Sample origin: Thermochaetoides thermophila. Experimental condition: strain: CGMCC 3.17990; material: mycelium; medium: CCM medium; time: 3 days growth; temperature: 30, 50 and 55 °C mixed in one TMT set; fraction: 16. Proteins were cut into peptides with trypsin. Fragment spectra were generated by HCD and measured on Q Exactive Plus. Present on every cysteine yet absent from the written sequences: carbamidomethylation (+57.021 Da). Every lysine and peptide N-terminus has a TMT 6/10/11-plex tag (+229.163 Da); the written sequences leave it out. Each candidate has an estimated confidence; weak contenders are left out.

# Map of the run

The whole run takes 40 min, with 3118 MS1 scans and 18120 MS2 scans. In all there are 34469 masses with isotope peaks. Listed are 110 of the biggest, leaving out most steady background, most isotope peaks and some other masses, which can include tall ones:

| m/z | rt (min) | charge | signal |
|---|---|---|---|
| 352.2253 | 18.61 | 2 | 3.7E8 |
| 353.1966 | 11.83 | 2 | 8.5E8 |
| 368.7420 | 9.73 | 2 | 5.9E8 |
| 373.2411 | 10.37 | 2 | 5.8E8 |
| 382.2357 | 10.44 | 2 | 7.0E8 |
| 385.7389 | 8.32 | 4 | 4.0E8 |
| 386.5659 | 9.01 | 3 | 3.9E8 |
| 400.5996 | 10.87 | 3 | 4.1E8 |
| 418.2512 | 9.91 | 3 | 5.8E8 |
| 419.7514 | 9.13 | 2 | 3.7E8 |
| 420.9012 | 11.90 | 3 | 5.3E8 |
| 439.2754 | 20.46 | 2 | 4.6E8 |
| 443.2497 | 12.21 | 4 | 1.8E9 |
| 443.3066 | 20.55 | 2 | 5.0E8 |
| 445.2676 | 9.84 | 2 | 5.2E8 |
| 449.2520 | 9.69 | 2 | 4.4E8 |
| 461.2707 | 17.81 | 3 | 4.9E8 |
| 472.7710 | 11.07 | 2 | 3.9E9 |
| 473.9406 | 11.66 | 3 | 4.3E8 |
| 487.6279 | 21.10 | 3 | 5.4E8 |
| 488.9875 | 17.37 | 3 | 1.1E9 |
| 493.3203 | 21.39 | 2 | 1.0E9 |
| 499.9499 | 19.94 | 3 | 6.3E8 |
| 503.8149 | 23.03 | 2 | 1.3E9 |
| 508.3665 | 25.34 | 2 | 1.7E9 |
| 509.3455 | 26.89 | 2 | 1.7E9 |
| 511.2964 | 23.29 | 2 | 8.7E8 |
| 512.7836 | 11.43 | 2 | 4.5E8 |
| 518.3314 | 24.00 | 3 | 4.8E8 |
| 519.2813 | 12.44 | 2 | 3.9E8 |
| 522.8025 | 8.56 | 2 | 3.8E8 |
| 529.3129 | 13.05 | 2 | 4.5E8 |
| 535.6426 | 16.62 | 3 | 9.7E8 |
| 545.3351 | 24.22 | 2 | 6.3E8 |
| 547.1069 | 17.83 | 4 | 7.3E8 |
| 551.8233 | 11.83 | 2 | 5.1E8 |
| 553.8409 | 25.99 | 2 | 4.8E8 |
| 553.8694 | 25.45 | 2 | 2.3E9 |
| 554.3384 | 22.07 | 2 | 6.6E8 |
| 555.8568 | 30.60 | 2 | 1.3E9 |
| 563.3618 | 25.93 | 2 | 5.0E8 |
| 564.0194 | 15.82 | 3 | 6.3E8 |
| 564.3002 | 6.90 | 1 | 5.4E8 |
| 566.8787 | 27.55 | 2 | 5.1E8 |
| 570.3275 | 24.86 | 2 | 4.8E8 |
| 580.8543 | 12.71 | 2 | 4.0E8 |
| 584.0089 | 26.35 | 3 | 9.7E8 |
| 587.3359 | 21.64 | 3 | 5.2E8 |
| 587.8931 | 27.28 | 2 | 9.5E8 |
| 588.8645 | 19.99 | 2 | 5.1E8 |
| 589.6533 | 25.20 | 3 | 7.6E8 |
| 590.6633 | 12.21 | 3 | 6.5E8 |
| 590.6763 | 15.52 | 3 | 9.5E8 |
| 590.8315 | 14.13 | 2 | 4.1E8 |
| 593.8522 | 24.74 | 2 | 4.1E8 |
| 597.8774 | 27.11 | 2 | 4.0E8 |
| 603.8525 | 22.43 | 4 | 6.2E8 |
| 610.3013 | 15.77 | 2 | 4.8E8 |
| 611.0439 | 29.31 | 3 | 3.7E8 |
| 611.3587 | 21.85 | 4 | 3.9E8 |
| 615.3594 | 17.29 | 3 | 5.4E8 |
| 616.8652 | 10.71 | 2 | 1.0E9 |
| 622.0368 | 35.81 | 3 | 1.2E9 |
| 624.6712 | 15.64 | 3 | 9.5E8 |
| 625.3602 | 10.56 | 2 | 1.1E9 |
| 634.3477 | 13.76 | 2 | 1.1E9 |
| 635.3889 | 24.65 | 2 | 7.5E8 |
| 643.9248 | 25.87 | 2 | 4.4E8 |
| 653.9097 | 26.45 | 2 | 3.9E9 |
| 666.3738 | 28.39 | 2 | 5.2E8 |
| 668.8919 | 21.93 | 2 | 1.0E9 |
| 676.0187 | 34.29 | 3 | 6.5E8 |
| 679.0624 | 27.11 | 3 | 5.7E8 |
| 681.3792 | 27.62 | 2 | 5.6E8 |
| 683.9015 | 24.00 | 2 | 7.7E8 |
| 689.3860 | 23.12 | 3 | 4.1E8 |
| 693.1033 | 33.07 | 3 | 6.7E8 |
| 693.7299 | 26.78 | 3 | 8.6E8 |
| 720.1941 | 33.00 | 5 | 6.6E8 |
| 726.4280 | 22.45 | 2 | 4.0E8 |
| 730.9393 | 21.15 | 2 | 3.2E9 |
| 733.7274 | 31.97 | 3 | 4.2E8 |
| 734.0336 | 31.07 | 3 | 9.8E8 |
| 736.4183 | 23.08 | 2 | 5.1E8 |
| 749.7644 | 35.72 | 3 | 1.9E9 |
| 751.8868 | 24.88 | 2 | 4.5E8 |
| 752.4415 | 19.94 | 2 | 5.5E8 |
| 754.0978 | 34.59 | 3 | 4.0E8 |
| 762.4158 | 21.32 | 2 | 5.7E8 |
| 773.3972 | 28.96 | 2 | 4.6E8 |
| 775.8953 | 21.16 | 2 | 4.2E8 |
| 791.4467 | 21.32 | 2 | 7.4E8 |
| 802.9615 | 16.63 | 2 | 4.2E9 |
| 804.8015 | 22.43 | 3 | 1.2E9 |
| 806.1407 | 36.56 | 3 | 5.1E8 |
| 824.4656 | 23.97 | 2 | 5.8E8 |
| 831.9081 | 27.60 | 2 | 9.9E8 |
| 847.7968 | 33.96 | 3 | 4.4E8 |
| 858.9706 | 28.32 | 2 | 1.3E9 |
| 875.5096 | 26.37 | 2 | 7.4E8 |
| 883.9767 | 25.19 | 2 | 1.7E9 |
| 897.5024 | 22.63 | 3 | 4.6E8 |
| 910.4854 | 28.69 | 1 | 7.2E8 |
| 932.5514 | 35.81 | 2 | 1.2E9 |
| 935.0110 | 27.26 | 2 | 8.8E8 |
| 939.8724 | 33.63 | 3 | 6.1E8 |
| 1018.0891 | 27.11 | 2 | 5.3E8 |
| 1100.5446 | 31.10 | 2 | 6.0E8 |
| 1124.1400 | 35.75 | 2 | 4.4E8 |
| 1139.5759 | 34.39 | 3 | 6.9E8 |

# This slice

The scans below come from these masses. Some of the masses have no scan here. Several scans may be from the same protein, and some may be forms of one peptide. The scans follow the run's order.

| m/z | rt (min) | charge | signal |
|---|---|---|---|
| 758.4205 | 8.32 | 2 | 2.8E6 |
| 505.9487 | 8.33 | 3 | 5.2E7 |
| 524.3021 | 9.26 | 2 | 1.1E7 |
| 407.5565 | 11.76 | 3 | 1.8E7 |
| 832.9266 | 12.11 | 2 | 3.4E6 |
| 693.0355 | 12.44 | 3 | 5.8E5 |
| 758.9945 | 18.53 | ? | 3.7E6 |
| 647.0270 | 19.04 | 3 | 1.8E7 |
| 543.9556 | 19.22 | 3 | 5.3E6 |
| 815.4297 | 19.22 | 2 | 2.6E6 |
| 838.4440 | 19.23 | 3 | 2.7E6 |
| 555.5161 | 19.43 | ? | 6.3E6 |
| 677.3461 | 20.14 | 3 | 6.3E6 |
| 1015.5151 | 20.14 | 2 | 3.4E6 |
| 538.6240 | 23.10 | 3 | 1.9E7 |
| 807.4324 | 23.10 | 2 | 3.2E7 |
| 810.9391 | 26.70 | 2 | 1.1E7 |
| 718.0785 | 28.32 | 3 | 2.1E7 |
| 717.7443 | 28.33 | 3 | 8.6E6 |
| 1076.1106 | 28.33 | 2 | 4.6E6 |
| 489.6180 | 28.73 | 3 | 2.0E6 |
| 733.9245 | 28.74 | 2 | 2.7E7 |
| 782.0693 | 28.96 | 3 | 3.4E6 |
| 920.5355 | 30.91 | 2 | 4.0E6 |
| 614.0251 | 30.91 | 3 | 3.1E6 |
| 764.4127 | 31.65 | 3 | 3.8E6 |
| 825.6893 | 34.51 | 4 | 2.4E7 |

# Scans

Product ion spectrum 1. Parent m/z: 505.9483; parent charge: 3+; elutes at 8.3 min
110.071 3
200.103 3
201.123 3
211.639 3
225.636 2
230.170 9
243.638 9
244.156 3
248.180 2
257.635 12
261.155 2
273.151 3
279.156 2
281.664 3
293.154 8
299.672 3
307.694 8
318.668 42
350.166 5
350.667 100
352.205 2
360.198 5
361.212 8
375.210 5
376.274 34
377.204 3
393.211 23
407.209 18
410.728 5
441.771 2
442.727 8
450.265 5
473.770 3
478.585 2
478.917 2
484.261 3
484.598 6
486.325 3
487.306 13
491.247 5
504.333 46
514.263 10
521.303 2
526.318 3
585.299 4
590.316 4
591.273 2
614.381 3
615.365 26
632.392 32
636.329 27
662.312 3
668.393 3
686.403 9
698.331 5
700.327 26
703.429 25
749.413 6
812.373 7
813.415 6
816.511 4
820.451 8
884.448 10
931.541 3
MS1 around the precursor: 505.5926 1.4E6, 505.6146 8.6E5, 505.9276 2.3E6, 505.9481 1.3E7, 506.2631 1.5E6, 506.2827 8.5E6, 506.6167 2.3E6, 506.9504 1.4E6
Leading candidate: M[Oxidation]HADIAQQK
Assignment confidence: firm, 99%
Source protein: MICOS complex subunit (CTHT_0053080, G0SDV0, Chaetomium thermophilum)
Labelled peaks: {"b4++": 350.67, "y2": 504.33, "y1": 376.27, "y3": 632.39, "b4-CH4SO": 636.33, "y3-NH3": 615.37, "b4": 700.33, "y4": 703.43, "b5++": 407.21, "y2-NH3": 487.31, "b2++": 257.64, "b2": 514.26, "b6": 884.45, "y4-NH3": 686.40, "whole tag": 230.17, "b3++": 293.15, "b6-CH4SO": 820.45, "b6++": 442.73, "b5": 813.42, "b5-CH4SO": 749.41, "b2-CH4SO": 450.27, "y5": 816.51, "b3": 585.30, "y6": 931.54, "y3-H2O": 614.38, "int. AQ": 200.10, "imm H": 110.07, "b1": 377.20, "y2-H2O": 486.33, "y2-NH3++": 244.16, "b3-CH4SO": 521.30}

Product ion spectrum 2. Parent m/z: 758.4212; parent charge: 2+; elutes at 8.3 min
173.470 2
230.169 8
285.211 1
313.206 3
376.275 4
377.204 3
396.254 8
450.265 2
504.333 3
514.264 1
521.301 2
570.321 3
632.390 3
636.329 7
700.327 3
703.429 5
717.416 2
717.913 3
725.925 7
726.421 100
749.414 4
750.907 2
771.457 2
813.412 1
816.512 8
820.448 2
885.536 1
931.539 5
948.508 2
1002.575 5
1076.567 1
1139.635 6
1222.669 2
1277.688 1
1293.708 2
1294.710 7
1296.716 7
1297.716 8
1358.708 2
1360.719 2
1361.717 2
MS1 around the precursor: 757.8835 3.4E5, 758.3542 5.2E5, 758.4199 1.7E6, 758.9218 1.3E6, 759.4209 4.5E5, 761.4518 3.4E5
The same neutral mass as scan 1, in a different charge state and at about the same time. Shared peaks include scan 1's b4, b5, y1, y2, y3, y4, y5 and y6.
Leading candidate: M[Oxidation]HADIAQQK
Assignment confidence: firm, 99%
Source protein: MICOS complex subunit (CTHT_0053080, G0SDV0, Chaetomium thermophilum)
Labelled peaks: {"prec-CH4SO++": 726.42, "y5": 816.51, "whole tag": 230.17, "b4-CH4SO": 636.33, "y8": 1139.64, "y4": 703.43, "y6": 931.54, "y7": 1002.58, "prec-H2O++": 749.41, "y1": 376.28, "y2": 504.33, "y3": 632.39, "b1": 377.20, "y8++": 570.32, "b4": 700.33, "b6-CH4SO": 820.45, "b2-CH4SO": 450.27, "b3-CH4SO": 521.30, "b7-CH4SO": 948.51, "b8-CH4SO": 1076.57, "b2": 514.26, "b5": 813.41}

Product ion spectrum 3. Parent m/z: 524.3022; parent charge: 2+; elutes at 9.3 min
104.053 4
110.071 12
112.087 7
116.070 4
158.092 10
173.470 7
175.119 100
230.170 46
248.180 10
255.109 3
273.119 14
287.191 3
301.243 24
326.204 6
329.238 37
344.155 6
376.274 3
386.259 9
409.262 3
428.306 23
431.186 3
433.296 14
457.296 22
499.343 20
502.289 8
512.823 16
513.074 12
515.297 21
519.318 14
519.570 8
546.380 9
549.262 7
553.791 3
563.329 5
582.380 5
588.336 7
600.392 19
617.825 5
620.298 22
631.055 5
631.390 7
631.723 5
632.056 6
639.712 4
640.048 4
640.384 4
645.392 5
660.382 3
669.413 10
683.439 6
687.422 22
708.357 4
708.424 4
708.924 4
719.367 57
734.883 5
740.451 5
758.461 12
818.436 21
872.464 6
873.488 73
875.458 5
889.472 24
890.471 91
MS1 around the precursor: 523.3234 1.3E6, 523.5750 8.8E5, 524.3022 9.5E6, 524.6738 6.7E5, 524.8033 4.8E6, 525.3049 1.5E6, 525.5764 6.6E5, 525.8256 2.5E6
Leading candidate: VVATSADR
Assignment confidence: firm, 99%
Source protein: Exportin-T (CTHT_0070330, G0SHK4, Chaetomium thermophilum)
Labelled peaks: {"y1": 175.12, "b7": 873.49, "y7": 719.37, "whole tag": 230.17, "b1": 329.24, "a1": 301.24, "b2": 428.31, "b5": 687.42, "y6": 620.30, "prec-H2O++": 515.30, "b3": 499.34, "b4": 600.39, "y2-NH3": 273.12, "b6": 758.46, "y1-NH3": 158.09, "b5-H2O": 669.41, "imm R-NH3": 112.09, "y5": 549.26, "y3-NH3": 344.16, "b6-H2O": 740.45, "b4-H2O": 582.38, "y4-NH3": 431.19}

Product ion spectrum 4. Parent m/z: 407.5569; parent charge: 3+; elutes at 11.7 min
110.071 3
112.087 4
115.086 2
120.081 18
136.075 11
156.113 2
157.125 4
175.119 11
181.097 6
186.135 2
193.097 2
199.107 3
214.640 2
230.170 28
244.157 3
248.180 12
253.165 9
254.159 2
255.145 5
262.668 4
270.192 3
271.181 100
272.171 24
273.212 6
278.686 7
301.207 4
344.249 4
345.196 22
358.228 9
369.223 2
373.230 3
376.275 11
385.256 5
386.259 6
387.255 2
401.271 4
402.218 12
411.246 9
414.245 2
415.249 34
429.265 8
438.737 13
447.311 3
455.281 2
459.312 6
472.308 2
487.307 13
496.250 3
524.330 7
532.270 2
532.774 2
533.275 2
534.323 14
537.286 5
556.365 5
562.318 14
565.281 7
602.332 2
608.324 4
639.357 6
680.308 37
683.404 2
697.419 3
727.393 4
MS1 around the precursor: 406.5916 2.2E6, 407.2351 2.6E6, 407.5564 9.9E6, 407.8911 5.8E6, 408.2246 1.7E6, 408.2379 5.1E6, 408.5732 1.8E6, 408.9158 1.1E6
Leading candidate: N[Deamidated]GYDLRPR
Assignment confidence: firm, 99%
Source protein: Chitin synthase (CTHT_0051660, G0SDG1, Chaetomium thermophilum)
Labelled peaks: {"y4++": 271.18, "b4": 680.31, "whole tag": 230.17, "y2": 272.17, "b1": 345.20, "y7++": 438.74, "b2": 402.22, "y1": 175.12, "imm Y": 136.08, "y3-NH3": 411.25, "b3": 565.28, "y4-NH3": 524.33, "y5-NH3": 639.36, "y2-NH3": 255.15, "a3": 537.29, "y4-NH3++": 262.67, "imm R-NH3": 112.09, "int. LR": 270.19, "y3++": 214.64, "y2-H2O": 254.16}

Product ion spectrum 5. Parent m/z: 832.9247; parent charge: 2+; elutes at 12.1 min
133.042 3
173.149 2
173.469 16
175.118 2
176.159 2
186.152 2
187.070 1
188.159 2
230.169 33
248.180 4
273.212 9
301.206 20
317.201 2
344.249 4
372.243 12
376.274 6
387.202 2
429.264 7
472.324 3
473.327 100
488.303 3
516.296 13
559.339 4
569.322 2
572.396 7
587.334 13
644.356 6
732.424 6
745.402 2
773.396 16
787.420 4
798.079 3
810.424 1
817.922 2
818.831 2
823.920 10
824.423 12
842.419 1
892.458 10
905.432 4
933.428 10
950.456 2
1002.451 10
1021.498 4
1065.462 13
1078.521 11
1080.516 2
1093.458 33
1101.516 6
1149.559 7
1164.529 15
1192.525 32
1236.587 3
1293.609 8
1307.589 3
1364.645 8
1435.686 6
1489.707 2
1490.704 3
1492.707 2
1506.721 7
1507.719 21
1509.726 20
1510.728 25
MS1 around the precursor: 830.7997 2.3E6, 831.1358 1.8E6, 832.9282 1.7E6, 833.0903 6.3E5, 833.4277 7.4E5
Leading candidate: AAGSAGECCVPK
Assignment confidence: firm, 99%
Source protein: 4a-hydroxytetrahydrobiopterin dehydratase (CTHT_0032640, G0S587, Chaetomium thermophilum)
Labelled peaks: {"y2": 473.33, "whole tag": 230.17, "b9": 1093.46, "b10": 1192.53, "b1": 301.21, "b7": 773.40, "a10": 1164.53, "a9": 1065.46, "b5": 587.33, "b4": 516.30, "b2": 372.24, "prec-H2O++ 13C": 824.42, "y7": 1078.52, "y5": 892.46, "prec-H2O++": 823.92, "b8": 933.43, "a1": 273.21, "y11": 1364.65, "y10": 1293.61, "b3": 429.26, "y8": 1149.56, "y3": 572.40, "y1": 376.27, "b6": 644.36, "y4": 732.42, "a2": 344.25, "a5": 559.34, "a8": 905.43, "y6": 1021.50, "a4": 488.30, "y9": 1236.59, "imm C(cam)": 133.04, "a7": 745.40, "b5-H2O": 569.32, "int. GE": 187.07}

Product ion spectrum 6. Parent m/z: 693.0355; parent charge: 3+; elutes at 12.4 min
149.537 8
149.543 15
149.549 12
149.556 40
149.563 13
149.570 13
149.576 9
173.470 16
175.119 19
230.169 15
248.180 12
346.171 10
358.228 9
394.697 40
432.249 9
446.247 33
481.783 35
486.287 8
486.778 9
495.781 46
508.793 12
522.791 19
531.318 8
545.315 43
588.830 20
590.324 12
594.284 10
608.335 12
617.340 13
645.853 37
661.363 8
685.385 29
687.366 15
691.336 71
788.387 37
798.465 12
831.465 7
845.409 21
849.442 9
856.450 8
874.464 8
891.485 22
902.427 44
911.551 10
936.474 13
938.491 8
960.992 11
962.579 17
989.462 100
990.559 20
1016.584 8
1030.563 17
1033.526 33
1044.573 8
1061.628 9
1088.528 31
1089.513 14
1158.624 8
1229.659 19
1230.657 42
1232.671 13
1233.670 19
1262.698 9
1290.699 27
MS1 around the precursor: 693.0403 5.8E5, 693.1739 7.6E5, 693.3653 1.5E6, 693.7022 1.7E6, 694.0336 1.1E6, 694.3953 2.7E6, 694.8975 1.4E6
Leading candidate: RGPQAGTFPSSTAVSAGTR
Assignment confidence: good, 90%
Source protein: Uncharacterized protein (CTHT_0011510, G0S0W8, Chaetomium thermophilum)
Labelled peaks: {"y11": 1033.53, "y1": 175.12, "b8++": 522.79, "prec-NH3+++": 687.37, "whole tag": 230.17, "y10": 936.47, "y6": 590.32, "y9": 849.44, "b8": 1044.57, "a8": 1016.58, "y7": 661.36}

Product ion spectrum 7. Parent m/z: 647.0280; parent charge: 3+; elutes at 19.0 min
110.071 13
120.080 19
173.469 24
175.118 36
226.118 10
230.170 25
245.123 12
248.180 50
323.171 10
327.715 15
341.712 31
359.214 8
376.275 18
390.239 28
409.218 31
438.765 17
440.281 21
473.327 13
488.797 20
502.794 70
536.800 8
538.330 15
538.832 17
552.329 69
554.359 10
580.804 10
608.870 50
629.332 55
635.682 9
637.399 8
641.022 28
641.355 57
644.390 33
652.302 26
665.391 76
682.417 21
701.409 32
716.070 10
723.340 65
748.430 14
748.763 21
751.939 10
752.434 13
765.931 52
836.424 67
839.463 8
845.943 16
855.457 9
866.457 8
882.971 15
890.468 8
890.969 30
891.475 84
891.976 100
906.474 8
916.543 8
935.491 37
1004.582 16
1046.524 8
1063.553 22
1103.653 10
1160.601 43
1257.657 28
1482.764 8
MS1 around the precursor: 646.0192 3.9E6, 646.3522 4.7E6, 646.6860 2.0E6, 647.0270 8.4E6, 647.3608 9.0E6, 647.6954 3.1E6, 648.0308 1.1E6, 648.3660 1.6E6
Leading candidate: ARPQPPQVIANEFSR
Assignment confidence: firm, 99%
Source protein: Exportin-T (CTHT_0070330, G0SHK4, Chaetomium thermophilum)
Labelled peaks: {"b4-NH3": 665.39, "b7++": 502.79, "b8++": 552.33, "y7": 836.42, "y6": 723.34, "prec-NH3+++": 641.36, "y11++": 629.33, "b12++": 765.93, "b9++": 608.87, "y10": 1160.60, "y8": 935.49, "y1": 175.12, "b10++": 644.39, "b11++": 701.41, "b4++": 341.71, "y3": 409.22, "prec-H2O+++": 641.02, "y11": 1257.66, "b5++": 390.24, "y5": 652.30, "whole tag": 230.17, "y9": 1063.55, "b4": 682.42, "b2-NH3": 440.28, "imm F": 120.08, "b6++": 438.77, "b7": 1004.58, "y2-NH3": 245.12, "y10++": 580.80, "b8": 1103.65, "int. PQ": 226.12, "int. PQP": 323.17, "b3": 554.36, "b13++": 839.46, "y9-NH3": 1046.52, "y13": 1482.76}

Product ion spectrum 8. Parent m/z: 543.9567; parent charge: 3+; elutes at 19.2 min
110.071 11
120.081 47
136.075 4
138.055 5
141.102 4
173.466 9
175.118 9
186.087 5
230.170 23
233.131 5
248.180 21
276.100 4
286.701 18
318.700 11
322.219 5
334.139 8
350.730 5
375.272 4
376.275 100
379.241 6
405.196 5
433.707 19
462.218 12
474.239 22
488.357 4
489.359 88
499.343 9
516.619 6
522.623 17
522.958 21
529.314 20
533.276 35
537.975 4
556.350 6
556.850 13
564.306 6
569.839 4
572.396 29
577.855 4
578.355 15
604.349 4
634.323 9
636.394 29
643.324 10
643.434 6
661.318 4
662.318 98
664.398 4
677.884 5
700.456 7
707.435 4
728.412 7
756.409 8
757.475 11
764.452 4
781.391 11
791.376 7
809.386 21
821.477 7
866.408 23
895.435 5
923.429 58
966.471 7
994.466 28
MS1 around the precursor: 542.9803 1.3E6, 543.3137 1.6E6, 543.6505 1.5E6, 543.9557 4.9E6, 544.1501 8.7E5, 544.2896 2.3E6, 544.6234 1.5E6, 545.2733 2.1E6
Leading candidate: STDEFGGAM[Oxidation]LK
Assignment confidence: firm, 99%
Source protein: 26S proteasome regulatory subunit 6A (CTHT_0034780, G0S6F9, Chaetomium thermophilum)
Labelled peaks: {"y1": 376.28, "b4": 662.32, "y2": 489.36, "b7": 923.43, "imm F": 120.08, "b3": 533.28, "y3": 636.39, "y3-CH4SO": 572.40, "b8": 994.47, "b6": 866.41, "whole tag": 230.17, "b5": 809.39, "prec-CH4SO+++ 13C": 522.96, "y3-CH4SO++": 286.70, "prec-CH4SO+++": 522.62, "y3++": 318.70, "y6-CH4SO": 757.48, "a5": 781.39, "a4": 634.32, "int. EFG": 334.14, "a8": 966.47, "b5-H2O": 791.38, "y5-CH4SO": 700.46, "y6": 821.48, "y4-CH4SO": 643.43, "a7": 895.44, "int. GGA": 186.09, "int. GAM[Oxidation]": 276.10, "y5": 764.45, "y4": 707.44}

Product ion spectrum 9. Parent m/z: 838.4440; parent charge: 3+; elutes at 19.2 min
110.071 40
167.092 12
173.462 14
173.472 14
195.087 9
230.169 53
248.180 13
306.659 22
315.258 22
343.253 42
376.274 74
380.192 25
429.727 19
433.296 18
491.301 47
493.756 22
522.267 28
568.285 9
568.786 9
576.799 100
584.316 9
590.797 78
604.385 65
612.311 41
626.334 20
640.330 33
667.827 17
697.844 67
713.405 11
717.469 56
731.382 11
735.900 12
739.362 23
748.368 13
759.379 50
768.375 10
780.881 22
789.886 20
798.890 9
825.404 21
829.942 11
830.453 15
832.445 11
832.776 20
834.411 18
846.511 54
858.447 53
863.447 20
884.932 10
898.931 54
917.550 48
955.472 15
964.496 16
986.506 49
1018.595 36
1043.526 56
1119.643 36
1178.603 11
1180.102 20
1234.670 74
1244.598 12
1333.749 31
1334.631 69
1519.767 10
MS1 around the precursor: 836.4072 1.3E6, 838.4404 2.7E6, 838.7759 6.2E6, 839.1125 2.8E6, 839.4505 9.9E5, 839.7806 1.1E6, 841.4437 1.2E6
Leading candidate: MGGHFVQGHVDTTAEIIDK
Assignment confidence: firm, 99%
Source protein: Riboflavin synthase (CTHT_0052740, G0SDR7, Chaetomium thermophilum)
Labelled peaks: {"b9++": 590.80, "y9": 1234.67, "y1": 376.27, "b11++": 697.84, "y3": 604.39, "b8": 1043.53, "y4": 717.47, "b15++": 898.93, "y5": 846.51, "b6": 858.45, "whole tag": 230.17, "b5": 759.38, "b7": 986.51, "y6": 917.55, "y2": 491.30, "b4": 612.31, "imm H": 110.07, "y7": 1018.60, "y8": 1119.64, "b10++": 640.33, "y10": 1333.75, "b8++": 522.27, "b5++": 380.19, "b12-H2O++": 739.36, "b7++": 493.76, "b4++": 306.66, "b14-H2O++": 825.40, "b13-H2O++": 789.89, "prec-H2O+++ 13C": 832.78, "b6++": 429.73, "b14++": 834.41, "a6": 830.45, "b16++": 955.47, "b12++": 748.37, "int. GH-CO": 167.09, "y11++": 735.90, "prec-H2O+++": 832.45, "a5": 731.38, "int. GH": 195.09, "a4": 584.32, "b13++": 798.89}
Likely interfering peptide: IPGTDTPSMDGK/2 at m/z 838.95, with y2 433.30, b5 713.41, y6 863.45, y7 964.50, b10 1244.60

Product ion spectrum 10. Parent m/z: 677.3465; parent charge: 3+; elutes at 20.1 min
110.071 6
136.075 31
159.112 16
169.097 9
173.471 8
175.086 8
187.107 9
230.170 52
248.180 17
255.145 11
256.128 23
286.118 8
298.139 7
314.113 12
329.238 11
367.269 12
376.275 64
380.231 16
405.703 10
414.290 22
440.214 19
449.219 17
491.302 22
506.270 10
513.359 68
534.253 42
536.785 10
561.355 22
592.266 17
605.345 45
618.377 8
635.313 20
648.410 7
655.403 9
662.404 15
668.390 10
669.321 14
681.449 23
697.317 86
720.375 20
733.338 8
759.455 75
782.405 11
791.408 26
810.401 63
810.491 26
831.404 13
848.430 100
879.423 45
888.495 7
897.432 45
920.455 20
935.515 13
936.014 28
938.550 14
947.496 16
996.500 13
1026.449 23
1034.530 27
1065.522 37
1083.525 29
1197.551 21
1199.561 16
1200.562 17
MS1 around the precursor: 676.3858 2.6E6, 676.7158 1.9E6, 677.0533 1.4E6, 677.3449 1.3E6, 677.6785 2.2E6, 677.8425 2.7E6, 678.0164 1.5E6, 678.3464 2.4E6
Leading candidate: SGCYISVSVGDANDK
Assignment confidence: firm, 98%
Source protein: Acid phosphatase-like protein (CTHT_0072020, G0SFT1, Chaetomium thermophilum)
Labelled peaks: {"y6": 848.43, "b4": 697.32, "y1": 376.28, "b5": 810.40, "whole tag": 230.17, "b6-H2O": 879.42, "y3": 605.35, "b6": 897.43, "b3": 534.25, "b8-H2O": 1065.52, "imm Y": 136.08, "b8": 1083.53, "y8": 1034.53, "y5": 791.41, "y2": 491.30, "y7": 947.50, "int. SV-CO": 159.11, "a4": 669.32, "y6-NH3": 831.40, "b7": 996.50, "a5": 782.41, "int. SV-H2O": 169.10, "int. SV": 187.11}

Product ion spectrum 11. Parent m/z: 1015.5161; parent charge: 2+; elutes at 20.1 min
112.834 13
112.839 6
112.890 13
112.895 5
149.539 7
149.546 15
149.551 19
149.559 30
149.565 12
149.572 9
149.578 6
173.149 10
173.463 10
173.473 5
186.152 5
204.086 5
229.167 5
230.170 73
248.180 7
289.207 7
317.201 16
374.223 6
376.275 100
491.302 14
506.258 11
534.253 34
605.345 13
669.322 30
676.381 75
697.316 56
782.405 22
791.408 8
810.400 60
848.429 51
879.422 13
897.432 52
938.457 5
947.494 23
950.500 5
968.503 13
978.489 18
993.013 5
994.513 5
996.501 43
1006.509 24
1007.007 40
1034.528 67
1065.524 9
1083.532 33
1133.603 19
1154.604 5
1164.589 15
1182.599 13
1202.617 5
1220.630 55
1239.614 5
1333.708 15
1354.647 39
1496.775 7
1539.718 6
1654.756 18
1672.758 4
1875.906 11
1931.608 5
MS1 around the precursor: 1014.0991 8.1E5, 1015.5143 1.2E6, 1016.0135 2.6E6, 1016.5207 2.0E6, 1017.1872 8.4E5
The same neutral mass as scan 10, in a different charge state and at about the same time. The peaks in common include that scan's b8, y1, y2, y3, y5, y6, y7 and y8.
Leading candidate: SGCYISVSVGDANDK
Assignment confidence: firm, 99%
Source protein: Acid phosphatase-like protein (CTHT_0072020, G0SFT1, Chaetomium thermophilum)
Labelled peaks: {"y1": 376.28, "y4": 676.38, "whole tag": 230.17, "y8": 1034.53, "b5": 810.40, "b4": 697.32, "y10": 1220.63, "b6": 897.43, "y6": 848.43, "b7": 996.50, "prec-NH3++": 1007.01, "b11": 1354.65, "b3": 534.25, "b8": 1083.53, "a4": 669.32, "prec-H2O++": 1006.51, "y7": 947.49, "a5": 782.41, "y9": 1133.60, "b14": 1654.76, "b7-H2O": 978.49, "b1": 317.20, "b9-H2O": 1164.59, "y11": 1333.71, "y2": 491.30, "a7": 968.50, "b9": 1182.60, "b6-H2O": 879.42, "y3": 605.35, "a3": 506.26, "b8-H2O": 1065.52, "y5": 791.41, "a1": 289.21, "y12": 1496.78, "b2": 374.22, "b13": 1539.72, "y10-H2O": 1202.62, "a9": 1154.60, "b10": 1239.61}

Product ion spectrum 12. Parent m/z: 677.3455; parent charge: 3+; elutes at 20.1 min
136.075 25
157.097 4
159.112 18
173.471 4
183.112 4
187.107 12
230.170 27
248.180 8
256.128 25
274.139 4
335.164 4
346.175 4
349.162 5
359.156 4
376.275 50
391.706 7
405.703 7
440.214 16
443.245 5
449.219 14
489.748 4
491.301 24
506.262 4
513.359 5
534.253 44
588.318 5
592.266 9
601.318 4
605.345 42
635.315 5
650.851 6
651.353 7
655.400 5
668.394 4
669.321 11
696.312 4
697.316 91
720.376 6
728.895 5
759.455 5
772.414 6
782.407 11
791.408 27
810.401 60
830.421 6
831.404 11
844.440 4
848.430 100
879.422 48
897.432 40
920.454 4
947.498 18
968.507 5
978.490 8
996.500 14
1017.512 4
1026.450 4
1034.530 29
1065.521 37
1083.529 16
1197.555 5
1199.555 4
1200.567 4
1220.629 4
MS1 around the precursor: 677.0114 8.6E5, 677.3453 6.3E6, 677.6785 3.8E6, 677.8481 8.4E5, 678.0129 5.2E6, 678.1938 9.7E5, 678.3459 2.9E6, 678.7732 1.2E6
Same neutral mass as scan 11, at another charge and at about the same time. The peaks in common include scan 11's y1, y2, y3, y5, y6, y7, y8 and y10.
Leading candidate: SGCYISVSVGDANDK
Assignment confidence: firm, 98%
Source protein: Acid phosphatase-like protein (CTHT_0072020, G0SFT1, Chaetomium thermophilum)
Labelled peaks: {"y6": 848.43, "b4": 697.32, "b5": 810.40, "y1": 376.28, "b6-H2O": 879.42, "b3": 534.25, "y3": 605.35, "b6": 897.43, "b8-H2O": 1065.52, "y8": 1034.53, "y5": 791.41, "whole tag": 230.17, "int. SVS-H2O": 256.13, "imm Y": 136.08, "y2": 491.30, "y7": 947.50, "int. SV-CO": 159.11, "b8": 1083.53, "b7": 996.50, "int. SV": 187.11, "y6-NH3": 831.40, "a4": 669.32, "a5": 782.41, "b7-H2O": 978.49, "y6-H2O": 830.42, "y3-NH3": 588.32, "a7": 968.51, "y8-NH3": 1017.51, "int. SVS": 274.14, "int. VG": 157.10, "a3": 506.26, "y10": 1220.63, "int. SVGD": 359.16}

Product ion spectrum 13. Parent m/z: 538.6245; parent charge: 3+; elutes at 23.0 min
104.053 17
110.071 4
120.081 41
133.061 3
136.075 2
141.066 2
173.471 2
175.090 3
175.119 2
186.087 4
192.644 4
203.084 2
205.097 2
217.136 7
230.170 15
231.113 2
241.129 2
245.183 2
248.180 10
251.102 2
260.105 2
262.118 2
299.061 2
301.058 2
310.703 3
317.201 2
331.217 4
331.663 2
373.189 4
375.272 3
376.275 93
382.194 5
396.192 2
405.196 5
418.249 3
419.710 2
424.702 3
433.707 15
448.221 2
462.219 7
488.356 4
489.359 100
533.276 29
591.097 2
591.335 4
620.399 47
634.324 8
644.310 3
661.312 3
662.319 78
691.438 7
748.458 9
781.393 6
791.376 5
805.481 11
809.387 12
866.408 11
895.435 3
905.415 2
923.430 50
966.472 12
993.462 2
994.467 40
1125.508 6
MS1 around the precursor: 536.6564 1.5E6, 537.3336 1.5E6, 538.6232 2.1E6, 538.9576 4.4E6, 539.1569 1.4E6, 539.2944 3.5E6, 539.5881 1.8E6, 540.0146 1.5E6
Against scan 8, the neutral mass is about 16.00 Da lighter. Recurring here: that scan's b3, b4, b5, b6, b7, b8, y1 and y2. Shifted by that mass, divided by the ion's charge: that scan's y3 to 620.40, y3++ to 310.70, y4 to 691.44, y5 to 748.46, y6 to 805.48.
Leading candidate: STDEFGGAMLK
Assignment confidence: firm, 99%
Source protein: 26S proteasome regulatory subunit 6A (CTHT_0034780, G0S6F9, Chaetomium thermophilum)
Labelled peaks: {"y2": 489.36, "y1": 376.28, "b4": 662.32, "b7": 923.43, "y3": 620.40, "imm F": 120.08, "b8": 994.47, "b3": 533.28, "imm M": 104.05, "whole tag": 230.17, "a8": 966.47, "b5": 809.39, "b6": 866.41, "y6": 805.48, "y5": 748.46, "a4": 634.32, "y4": 691.44, "a5": 781.39, "b9": 1125.51, "b5-H2O": 791.38, "int. GGA": 186.09, "int. GAML": 373.19, "a7": 895.44, "int. AM-CO": 175.09, "y3++": 310.70, "b2": 418.25, "b4-H2O": 644.31, "int. FGG": 262.12, "b1": 317.20, "int. AM": 203.08, "int. GAM": 260.11, "b7-H2O": 905.42, "int. FG": 205.10, "y2++": 245.18}

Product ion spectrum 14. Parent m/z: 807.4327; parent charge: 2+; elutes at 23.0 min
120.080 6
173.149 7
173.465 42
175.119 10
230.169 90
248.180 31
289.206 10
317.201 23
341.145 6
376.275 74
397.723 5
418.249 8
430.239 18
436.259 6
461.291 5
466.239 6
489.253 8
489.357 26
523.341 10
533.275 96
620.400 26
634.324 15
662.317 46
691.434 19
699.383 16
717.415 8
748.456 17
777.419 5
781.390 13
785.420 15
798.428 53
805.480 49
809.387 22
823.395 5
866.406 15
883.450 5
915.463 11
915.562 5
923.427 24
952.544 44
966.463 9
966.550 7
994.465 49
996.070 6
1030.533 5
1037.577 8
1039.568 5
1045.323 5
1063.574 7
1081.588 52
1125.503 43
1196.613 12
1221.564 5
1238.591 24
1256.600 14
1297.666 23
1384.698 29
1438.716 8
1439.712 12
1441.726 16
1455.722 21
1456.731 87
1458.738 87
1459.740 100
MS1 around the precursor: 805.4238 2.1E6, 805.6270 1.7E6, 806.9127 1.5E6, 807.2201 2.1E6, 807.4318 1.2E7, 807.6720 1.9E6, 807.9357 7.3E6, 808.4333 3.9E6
The same neutral mass as scan 13, in a different charge state and at about the same time. Shared peaks include that scan's b8, b9, y1, y2, y3, y4, y5 and y6.
Leading candidate: STDEFGGAMLK
Assignment confidence: firm, 99%
Source protein: 26S proteasome regulatory subunit 6A (CTHT_0034780, G0S6F9, Chaetomium thermophilum)
Labelled peaks: {"b3": 533.28, "whole tag": 230.17, "y1": 376.28, "prec-H2O++": 798.43, "y8": 1081.59, "y6": 805.48, "b8": 994.47, "b4": 662.32, "y7": 952.54, "b9": 1125.50, "y3": 620.40, "y2": 489.36, "b10": 1238.59, "b7": 923.43, "y10": 1297.67, "b1": 317.20, "b5": 809.39, "y4": 691.43, "y5": 748.46, "a4": 634.32, "b6": 866.41, "a5": 781.39, "y9": 1196.61, "a1": 289.21, "a8": 966.46, "b2": 418.25, "y8-H2O": 1063.57, "imm F": 120.08}

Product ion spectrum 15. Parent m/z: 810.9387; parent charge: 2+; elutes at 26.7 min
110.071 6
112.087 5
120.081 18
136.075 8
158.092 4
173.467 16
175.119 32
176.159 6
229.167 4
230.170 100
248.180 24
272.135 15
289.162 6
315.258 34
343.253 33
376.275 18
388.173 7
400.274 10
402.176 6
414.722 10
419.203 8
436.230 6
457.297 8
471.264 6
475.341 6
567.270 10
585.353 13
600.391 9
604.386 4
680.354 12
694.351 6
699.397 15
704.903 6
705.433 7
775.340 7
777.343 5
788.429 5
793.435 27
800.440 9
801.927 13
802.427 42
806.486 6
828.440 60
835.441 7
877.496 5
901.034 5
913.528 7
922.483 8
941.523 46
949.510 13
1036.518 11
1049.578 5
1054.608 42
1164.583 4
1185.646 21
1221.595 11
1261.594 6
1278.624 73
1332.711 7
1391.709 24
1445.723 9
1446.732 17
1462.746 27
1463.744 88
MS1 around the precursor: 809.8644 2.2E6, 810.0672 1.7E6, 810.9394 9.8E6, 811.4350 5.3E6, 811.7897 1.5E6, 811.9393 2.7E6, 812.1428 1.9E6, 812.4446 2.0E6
Leading candidate: IGGQNEILMFNR
Assignment confidence: firm, 99%
Source protein: CBM1 domain-containing protein (CTHT_0017680, G0S2L6, Chaetomium thermophilum)
Labelled peaks: {"whole tag": 230.17, "y11": 1278.62, "b6": 828.44, "b7": 941.52, "prec-NH3++": 802.43, "b8": 1054.61, "a1": 315.26, "b1": 343.25, "y1": 175.12, "y6": 793.44, "b9": 1185.65, "imm F": 120.08, "b5": 699.40, "y2-NH3": 272.14, "prec-H2O++": 801.93, "b4": 585.35, "y5": 680.35, "y8": 1036.52, "y10": 1221.60, "b2": 400.27, "y4": 567.27, "a6": 800.44, "y3-NH3": 419.20, "y7": 922.48, "b3": 457.30, "a7": 913.53, "b10": 1332.71, "y3": 436.23, "y11-NH3": 1261.59, "y2": 289.16, "imm R-NH3": 112.09, "y1-NH3": 158.09, "y9": 1164.58}

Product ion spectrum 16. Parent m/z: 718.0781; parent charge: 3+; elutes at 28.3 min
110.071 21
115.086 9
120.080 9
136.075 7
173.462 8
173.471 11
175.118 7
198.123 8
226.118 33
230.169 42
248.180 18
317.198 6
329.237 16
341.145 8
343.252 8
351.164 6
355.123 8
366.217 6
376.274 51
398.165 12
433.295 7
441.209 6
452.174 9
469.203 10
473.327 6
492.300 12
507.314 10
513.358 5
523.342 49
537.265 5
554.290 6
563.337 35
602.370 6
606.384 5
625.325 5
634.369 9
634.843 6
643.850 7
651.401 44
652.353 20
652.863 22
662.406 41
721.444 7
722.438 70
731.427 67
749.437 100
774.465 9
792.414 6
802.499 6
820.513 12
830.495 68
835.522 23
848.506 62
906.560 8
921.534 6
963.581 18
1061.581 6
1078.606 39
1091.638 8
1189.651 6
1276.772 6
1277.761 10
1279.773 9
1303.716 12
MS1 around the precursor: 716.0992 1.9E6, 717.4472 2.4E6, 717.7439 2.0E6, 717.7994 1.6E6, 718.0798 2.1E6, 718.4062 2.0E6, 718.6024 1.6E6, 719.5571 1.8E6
Leading candidate: VYAVSVPQN[Deamidated]GALAQFK as its M+1 isotope
Assignment confidence: good, 90%
Source protein: Uncharacterized protein (CTHT_0010920, G0S0R0, Chaetomium thermophilum)
Labelled peaks: {"b5": 749.44, "y4": 722.44, "b6-H2O": 830.50, "b5-H2O": 731.43, "b6": 848.51, "y1": 376.27, "y2": 523.34, "y3": 651.40, "whole tag": 230.17, "b4": 662.41, "y8": 1078.61, "b3": 563.34, "int. PQ": 226.12, "y5": 835.52, "y7": 963.58, "b1": 329.24, "int. PQN[Deamidated]G": 398.17, "a6": 820.51, "b2": 492.30, "y10": 1303.72, "int. PQN[Deamidated]GA": 469.20, "y3-NH3": 634.37, "imm F": 120.08, "int. PQ-CO": 198.12, "y6": 906.56, "int. PQN[Deamidated]": 341.15, "imm Y": 136.08, "y10-NH3++": 643.85, "a5": 721.44, "y8-NH3": 1061.58}

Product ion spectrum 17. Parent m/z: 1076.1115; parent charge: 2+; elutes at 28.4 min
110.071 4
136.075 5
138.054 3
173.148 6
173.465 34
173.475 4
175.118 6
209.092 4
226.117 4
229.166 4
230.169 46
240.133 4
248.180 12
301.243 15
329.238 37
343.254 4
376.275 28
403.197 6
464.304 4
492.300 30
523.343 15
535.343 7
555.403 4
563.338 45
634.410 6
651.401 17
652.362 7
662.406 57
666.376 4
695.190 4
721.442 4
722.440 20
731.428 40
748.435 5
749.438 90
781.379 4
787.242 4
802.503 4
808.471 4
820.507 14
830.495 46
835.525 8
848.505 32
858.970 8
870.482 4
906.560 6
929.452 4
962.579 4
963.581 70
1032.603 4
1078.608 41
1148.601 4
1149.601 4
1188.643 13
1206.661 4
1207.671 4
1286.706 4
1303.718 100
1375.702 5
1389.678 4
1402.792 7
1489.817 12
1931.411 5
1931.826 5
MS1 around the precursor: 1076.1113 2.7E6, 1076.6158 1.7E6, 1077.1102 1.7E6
Leading candidate: VYAVSVPQN[Deamidated]GALAQFK
Assignment confidence: firm, 99%
Source protein: Uncharacterized protein (CTHT_0010920, G0S0R0, Chaetomium thermophilum)
Labelled peaks: {"y10": 1303.72, "b5": 749.44, "y7": 963.58, "b4": 662.41, "b6-H2O": 830.50, "whole tag": 230.17, "b3": 563.34, "y8": 1078.61, "b5-H2O": 731.43, "b1": 329.24, "b6": 848.51, "b2": 492.30, "y1": 376.28, "y4": 722.44, "y3": 651.40, "a1": 301.24, "y2": 523.34, "a6": 820.51, "b9": 1188.64, "y12": 1489.82, "y5": 835.53, "a3": 535.34, "y10++": 652.36, "y11": 1402.79, "y6": 906.56, "a4": 634.41, "imm Y": 136.08, "y9 13C": 1207.67, "y9": 1206.66, "a5": 721.44, "int. PQ": 226.12, "a2": 464.30}

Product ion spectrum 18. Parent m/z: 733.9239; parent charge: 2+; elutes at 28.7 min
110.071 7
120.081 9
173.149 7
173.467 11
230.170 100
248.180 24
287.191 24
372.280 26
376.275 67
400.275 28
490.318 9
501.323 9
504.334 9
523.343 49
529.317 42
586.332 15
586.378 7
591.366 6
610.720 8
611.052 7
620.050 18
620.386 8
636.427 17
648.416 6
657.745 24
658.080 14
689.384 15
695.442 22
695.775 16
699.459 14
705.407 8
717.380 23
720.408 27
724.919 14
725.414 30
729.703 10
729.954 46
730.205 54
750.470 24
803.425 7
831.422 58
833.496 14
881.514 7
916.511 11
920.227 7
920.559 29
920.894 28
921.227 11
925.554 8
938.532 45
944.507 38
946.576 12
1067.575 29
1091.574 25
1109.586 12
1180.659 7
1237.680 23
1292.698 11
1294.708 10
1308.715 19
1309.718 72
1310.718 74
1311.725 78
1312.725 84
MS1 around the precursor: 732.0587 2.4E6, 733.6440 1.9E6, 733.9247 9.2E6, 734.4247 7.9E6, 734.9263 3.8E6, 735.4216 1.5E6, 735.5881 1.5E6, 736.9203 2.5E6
Leading candidate: GIEGMNIFK
Assignment confidence: firm, 99%
Source protein: Chitin synthase (CTHT_0051660, G0SDG1, Chaetomium thermophilum)
Labelled peaks: {"whole tag": 230.17, "y1": 376.28, "b6": 831.42, "y2": 523.34, "y6": 938.53, "b3": 529.32, "b7": 944.51, "prec-NH3++": 725.41, "y7": 1067.58, "b2": 400.28, "a2": 372.28, "b8": 1091.57, "y4": 750.47, "b1": 287.19, "b5": 717.38, "y3": 636.43, "a5": 689.38, "prec-H2O++": 724.92, "a7": 916.51, "a3": 501.32, "imm F": 120.08, "a6": 803.43, "y5": 881.51, "y8": 1180.66}

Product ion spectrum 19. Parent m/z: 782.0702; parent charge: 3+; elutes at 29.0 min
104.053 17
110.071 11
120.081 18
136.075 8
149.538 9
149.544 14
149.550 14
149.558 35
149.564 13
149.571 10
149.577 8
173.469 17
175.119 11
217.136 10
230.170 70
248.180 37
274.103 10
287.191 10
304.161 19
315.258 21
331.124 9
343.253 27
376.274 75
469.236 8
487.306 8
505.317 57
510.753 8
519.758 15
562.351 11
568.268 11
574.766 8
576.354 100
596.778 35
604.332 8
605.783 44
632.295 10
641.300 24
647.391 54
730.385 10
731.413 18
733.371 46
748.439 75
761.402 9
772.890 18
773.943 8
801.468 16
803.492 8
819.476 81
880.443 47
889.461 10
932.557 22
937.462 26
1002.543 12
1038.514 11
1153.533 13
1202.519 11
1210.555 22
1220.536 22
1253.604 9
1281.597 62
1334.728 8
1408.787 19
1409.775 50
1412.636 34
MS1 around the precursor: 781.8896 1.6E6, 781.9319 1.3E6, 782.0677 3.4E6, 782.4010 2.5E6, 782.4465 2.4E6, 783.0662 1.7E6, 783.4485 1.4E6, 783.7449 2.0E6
Leading candidate: LCTEFGTDGAMIATAAEK
Assignment confidence: firm, 99%
Source protein: tRNA-dihydrouridine synthase-like protein (CTHT_0053870, G0SBK2, Chaetomium thermophilum)
Labelled peaks: {"y3": 576.35, "y6": 819.48, "y1": 376.27, "y5": 748.44, "whole tag": 230.17, "b10": 1281.60, "y2": 505.32, "y4": 647.39, "b5": 880.44, "b4": 733.37, "b11": 1412.64, "b1": 343.25, "b6": 937.46, "b9": 1210.56, "y7": 932.56, "a1": 315.26, "imm F": 120.08, "y5-NH3": 731.41, "imm M": 104.05, "y6-H2O": 801.47, "b8": 1153.53, "b7": 1038.51, "int. GTD": 274.10, "int. GTDG": 331.12, "a10": 1253.60, "b3": 604.33, "y2-H2O": 487.31}

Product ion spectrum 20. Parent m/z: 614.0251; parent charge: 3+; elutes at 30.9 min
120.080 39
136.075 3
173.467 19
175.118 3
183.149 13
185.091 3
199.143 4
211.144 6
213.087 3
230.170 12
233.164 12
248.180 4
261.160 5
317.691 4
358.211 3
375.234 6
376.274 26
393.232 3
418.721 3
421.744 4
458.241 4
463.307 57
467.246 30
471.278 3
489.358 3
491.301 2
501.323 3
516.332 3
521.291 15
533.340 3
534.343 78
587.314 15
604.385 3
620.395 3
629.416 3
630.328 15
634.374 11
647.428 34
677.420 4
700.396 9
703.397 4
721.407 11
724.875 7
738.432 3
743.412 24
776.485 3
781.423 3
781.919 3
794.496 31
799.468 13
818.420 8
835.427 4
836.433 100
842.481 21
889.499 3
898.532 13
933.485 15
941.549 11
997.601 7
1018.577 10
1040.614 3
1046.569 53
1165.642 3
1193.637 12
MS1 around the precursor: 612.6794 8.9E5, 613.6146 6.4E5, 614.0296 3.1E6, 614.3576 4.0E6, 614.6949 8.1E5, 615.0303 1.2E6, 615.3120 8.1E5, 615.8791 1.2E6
Leading candidate: YQLSDPIFLASK
Assignment confidence: firm, 99%
Source protein: Protein PBN1 (CTHT_0022750, G0S4G7, Chaetomium thermophilum)
Labelled peaks: {"b5": 836.43, "y3": 534.34, "y2": 463.31, "b7": 1046.57, "imm F": 120.08, "y4": 647.43, "y5": 794.50, "y1": 376.27, "b6": 933.49, "b2": 521.29, "int. PI-CO": 183.15, "int. IF-CO": 233.16, "whole tag": 230.17, "b8": 1193.64, "b4": 721.41, "b3": 634.37, "a7": 1018.58, "b5-H2O": 818.42, "int. PI": 211.14, "int. IF": 261.16, "b4-H2O": 703.40, "b1": 393.23, "y3-H2O": 516.33, "int. DP-CO": 185.09, "y5-H2O": 776.49, "int. DP": 213.09, "int. PIF": 358.21, "imm Y": 136.08, "y4-H2O": 629.42, "a8": 1165.64}

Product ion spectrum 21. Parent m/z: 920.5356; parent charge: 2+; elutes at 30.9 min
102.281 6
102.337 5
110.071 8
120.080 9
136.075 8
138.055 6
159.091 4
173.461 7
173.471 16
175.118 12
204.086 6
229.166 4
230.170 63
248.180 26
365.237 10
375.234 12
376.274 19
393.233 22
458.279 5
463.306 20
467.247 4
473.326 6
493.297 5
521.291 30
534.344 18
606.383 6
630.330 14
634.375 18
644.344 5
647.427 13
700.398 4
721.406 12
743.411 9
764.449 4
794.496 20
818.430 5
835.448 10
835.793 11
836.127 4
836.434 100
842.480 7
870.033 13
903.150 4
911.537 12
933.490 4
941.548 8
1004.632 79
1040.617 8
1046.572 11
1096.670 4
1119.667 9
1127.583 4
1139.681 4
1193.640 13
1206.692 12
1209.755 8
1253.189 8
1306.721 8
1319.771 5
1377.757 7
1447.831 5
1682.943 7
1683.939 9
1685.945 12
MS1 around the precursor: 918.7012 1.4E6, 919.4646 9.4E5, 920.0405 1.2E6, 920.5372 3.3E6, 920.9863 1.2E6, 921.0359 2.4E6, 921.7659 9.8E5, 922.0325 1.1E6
The same neutral mass as scan 20, at another charge and at about the same time. Recurring here: that scan's b6, b7, b8, y1, y2, y3, y4 and y5.
Leading candidate: YQLSDPIFLASK
Assignment confidence: firm, 99%
Source protein: Protein PBN1 (CTHT_0022750, G0S4G7, Chaetomium thermophilum)
Labelled peaks: {"b5": 836.43, "y7": 1004.63, "whole tag": 230.17, "b2": 521.29, "b1": 393.23, "y2": 463.31, "y5": 794.50, "y1": 376.27, "b3": 634.38, "y3": 534.34, "y4": 647.43, "b8": 1193.64, "b4": 721.41, "y9": 1206.69, "b7": 1046.57, "a1": 365.24, "imm F": 120.08, "y8": 1119.67, "b9": 1306.72, "imm Y": 136.08, "b10": 1377.76, "a3": 606.38, "a2": 493.30, "y11": 1447.83, "y10": 1319.77, "b5-H2O": 818.43, "b6": 933.49}

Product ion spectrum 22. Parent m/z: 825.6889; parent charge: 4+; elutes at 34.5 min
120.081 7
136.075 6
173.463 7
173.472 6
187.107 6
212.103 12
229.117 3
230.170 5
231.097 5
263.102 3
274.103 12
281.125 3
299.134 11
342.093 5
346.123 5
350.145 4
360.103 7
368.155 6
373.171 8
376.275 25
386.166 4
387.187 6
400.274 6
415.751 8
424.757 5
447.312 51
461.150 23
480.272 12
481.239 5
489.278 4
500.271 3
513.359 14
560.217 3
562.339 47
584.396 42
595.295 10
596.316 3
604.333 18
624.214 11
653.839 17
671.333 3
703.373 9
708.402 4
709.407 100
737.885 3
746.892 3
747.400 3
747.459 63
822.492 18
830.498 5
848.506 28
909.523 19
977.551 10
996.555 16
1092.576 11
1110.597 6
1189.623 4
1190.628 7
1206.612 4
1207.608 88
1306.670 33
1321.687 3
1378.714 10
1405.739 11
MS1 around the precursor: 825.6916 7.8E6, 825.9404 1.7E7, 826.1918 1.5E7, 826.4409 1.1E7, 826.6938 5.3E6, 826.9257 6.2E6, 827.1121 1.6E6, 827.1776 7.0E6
Leading candidate: unidentified

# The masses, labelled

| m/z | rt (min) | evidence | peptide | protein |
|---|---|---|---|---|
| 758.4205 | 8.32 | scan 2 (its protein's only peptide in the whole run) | M[Oxidation]HADIAQQK | MICOS complex subunit (G0SDV0) (rests on one peptide) |
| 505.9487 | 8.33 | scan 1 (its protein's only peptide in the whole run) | M[Oxidation]HADIAQQK | MICOS complex subunit (G0SDV0) (rests on one peptide) |
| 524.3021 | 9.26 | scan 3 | VVATSADR | Exportin-T (G0SHK4) |
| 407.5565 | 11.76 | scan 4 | N[Deamidated]GYDLRPR | Chitin synthase (G0SDG1) |
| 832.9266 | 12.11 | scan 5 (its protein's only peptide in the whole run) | AAGSAGECCVPK | 4a-hydroxytetrahydrobiopterin dehydratase (G0S587) (rests on one peptide) |
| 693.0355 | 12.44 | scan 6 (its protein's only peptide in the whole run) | RGPQAGTFPSSTAVSAGTR | Uncharacterized protein (G0S0W8) (rests on one peptide) |
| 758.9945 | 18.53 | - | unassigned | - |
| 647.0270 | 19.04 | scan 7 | ARPQPPQVIANEFSR | Exportin-T (G0SHK4) |
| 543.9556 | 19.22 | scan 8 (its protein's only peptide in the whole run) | STDEFGGAM[Oxidation]LK | 26S proteasome regulatory subunit 6A (G0S6F9) (rests on one peptide) |
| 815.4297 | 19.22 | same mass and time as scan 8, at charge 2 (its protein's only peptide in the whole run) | STDEFGGAM[Oxidation]LK | 26S proteasome regulatory subunit 6A (G0S6F9) (rests on one peptide) |
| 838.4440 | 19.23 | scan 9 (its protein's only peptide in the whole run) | MGGHFVQGHVDTTAEIIDK | Riboflavin synthase (G0SDR7) (rests on one peptide) |
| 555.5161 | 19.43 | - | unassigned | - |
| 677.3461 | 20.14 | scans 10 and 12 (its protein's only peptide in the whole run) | SGCYISVSVGDANDK | Acid phosphatase-like protein (G0SFT1) (rests on one peptide) |
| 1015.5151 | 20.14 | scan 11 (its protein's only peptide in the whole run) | SGCYISVSVGDANDK | Acid phosphatase-like protein (G0SFT1) (rests on one peptide) |
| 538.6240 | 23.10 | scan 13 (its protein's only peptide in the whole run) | STDEFGGAMLK | 26S proteasome regulatory subunit 6A (G0S6F9) (rests on one peptide) |
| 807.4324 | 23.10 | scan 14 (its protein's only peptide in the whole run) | STDEFGGAMLK | 26S proteasome regulatory subunit 6A (G0S6F9) (rests on one peptide) |
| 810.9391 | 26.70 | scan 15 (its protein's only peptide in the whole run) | IGGQNEILMFNR | CBM1 domain-containing protein (G0S2L6) (rests on one peptide) |
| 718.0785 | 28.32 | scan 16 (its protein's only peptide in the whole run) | VYAVSVPQN[Deamidated]GALAQFK as its M+1 isotope | Uncharacterized protein (G0S0R0) (rests on one peptide) |
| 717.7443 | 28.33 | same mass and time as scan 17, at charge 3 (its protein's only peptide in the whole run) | VYAVSVPQN[Deamidated]GALAQFK | Uncharacterized protein (G0S0R0) (rests on one peptide) |
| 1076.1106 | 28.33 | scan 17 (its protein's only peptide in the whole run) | VYAVSVPQN[Deamidated]GALAQFK | Uncharacterized protein (G0S0R0) (rests on one peptide) |
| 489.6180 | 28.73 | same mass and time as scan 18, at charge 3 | GIEGMNIFK | Chitin synthase (G0SDG1) |
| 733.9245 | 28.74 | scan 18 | GIEGMNIFK | Chitin synthase (G0SDG1) |
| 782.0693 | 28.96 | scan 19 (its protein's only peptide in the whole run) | LCTEFGTDGAMIATAAEK | tRNA-dihydrouridine synthase-like protein (G0SBK2) (rests on one peptide) |
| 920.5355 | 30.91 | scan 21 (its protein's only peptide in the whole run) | YQLSDPIFLASK | Protein PBN1 (G0S4G7) (rests on one peptide) |
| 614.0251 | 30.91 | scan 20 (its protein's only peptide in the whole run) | YQLSDPIFLASK | Protein PBN1 (G0S4G7) (rests on one peptide) |
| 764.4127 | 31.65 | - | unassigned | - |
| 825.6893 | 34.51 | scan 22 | unassigned | - |

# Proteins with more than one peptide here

- Scans 3 and 7: 2 peptides of Exportin-T (CTHT_0070330, G0SHK4, Chaetomium thermophilum). These scans cover residues 735-749 and 1029-1036 of its 1054 residues.
- Scans 4 and 18: 2 peptides of Chitin synthase (CTHT_0051660, G0SDG1, Chaetomium thermophilum). These scans cover residues 189-196 and 469-477 of its 904 residues.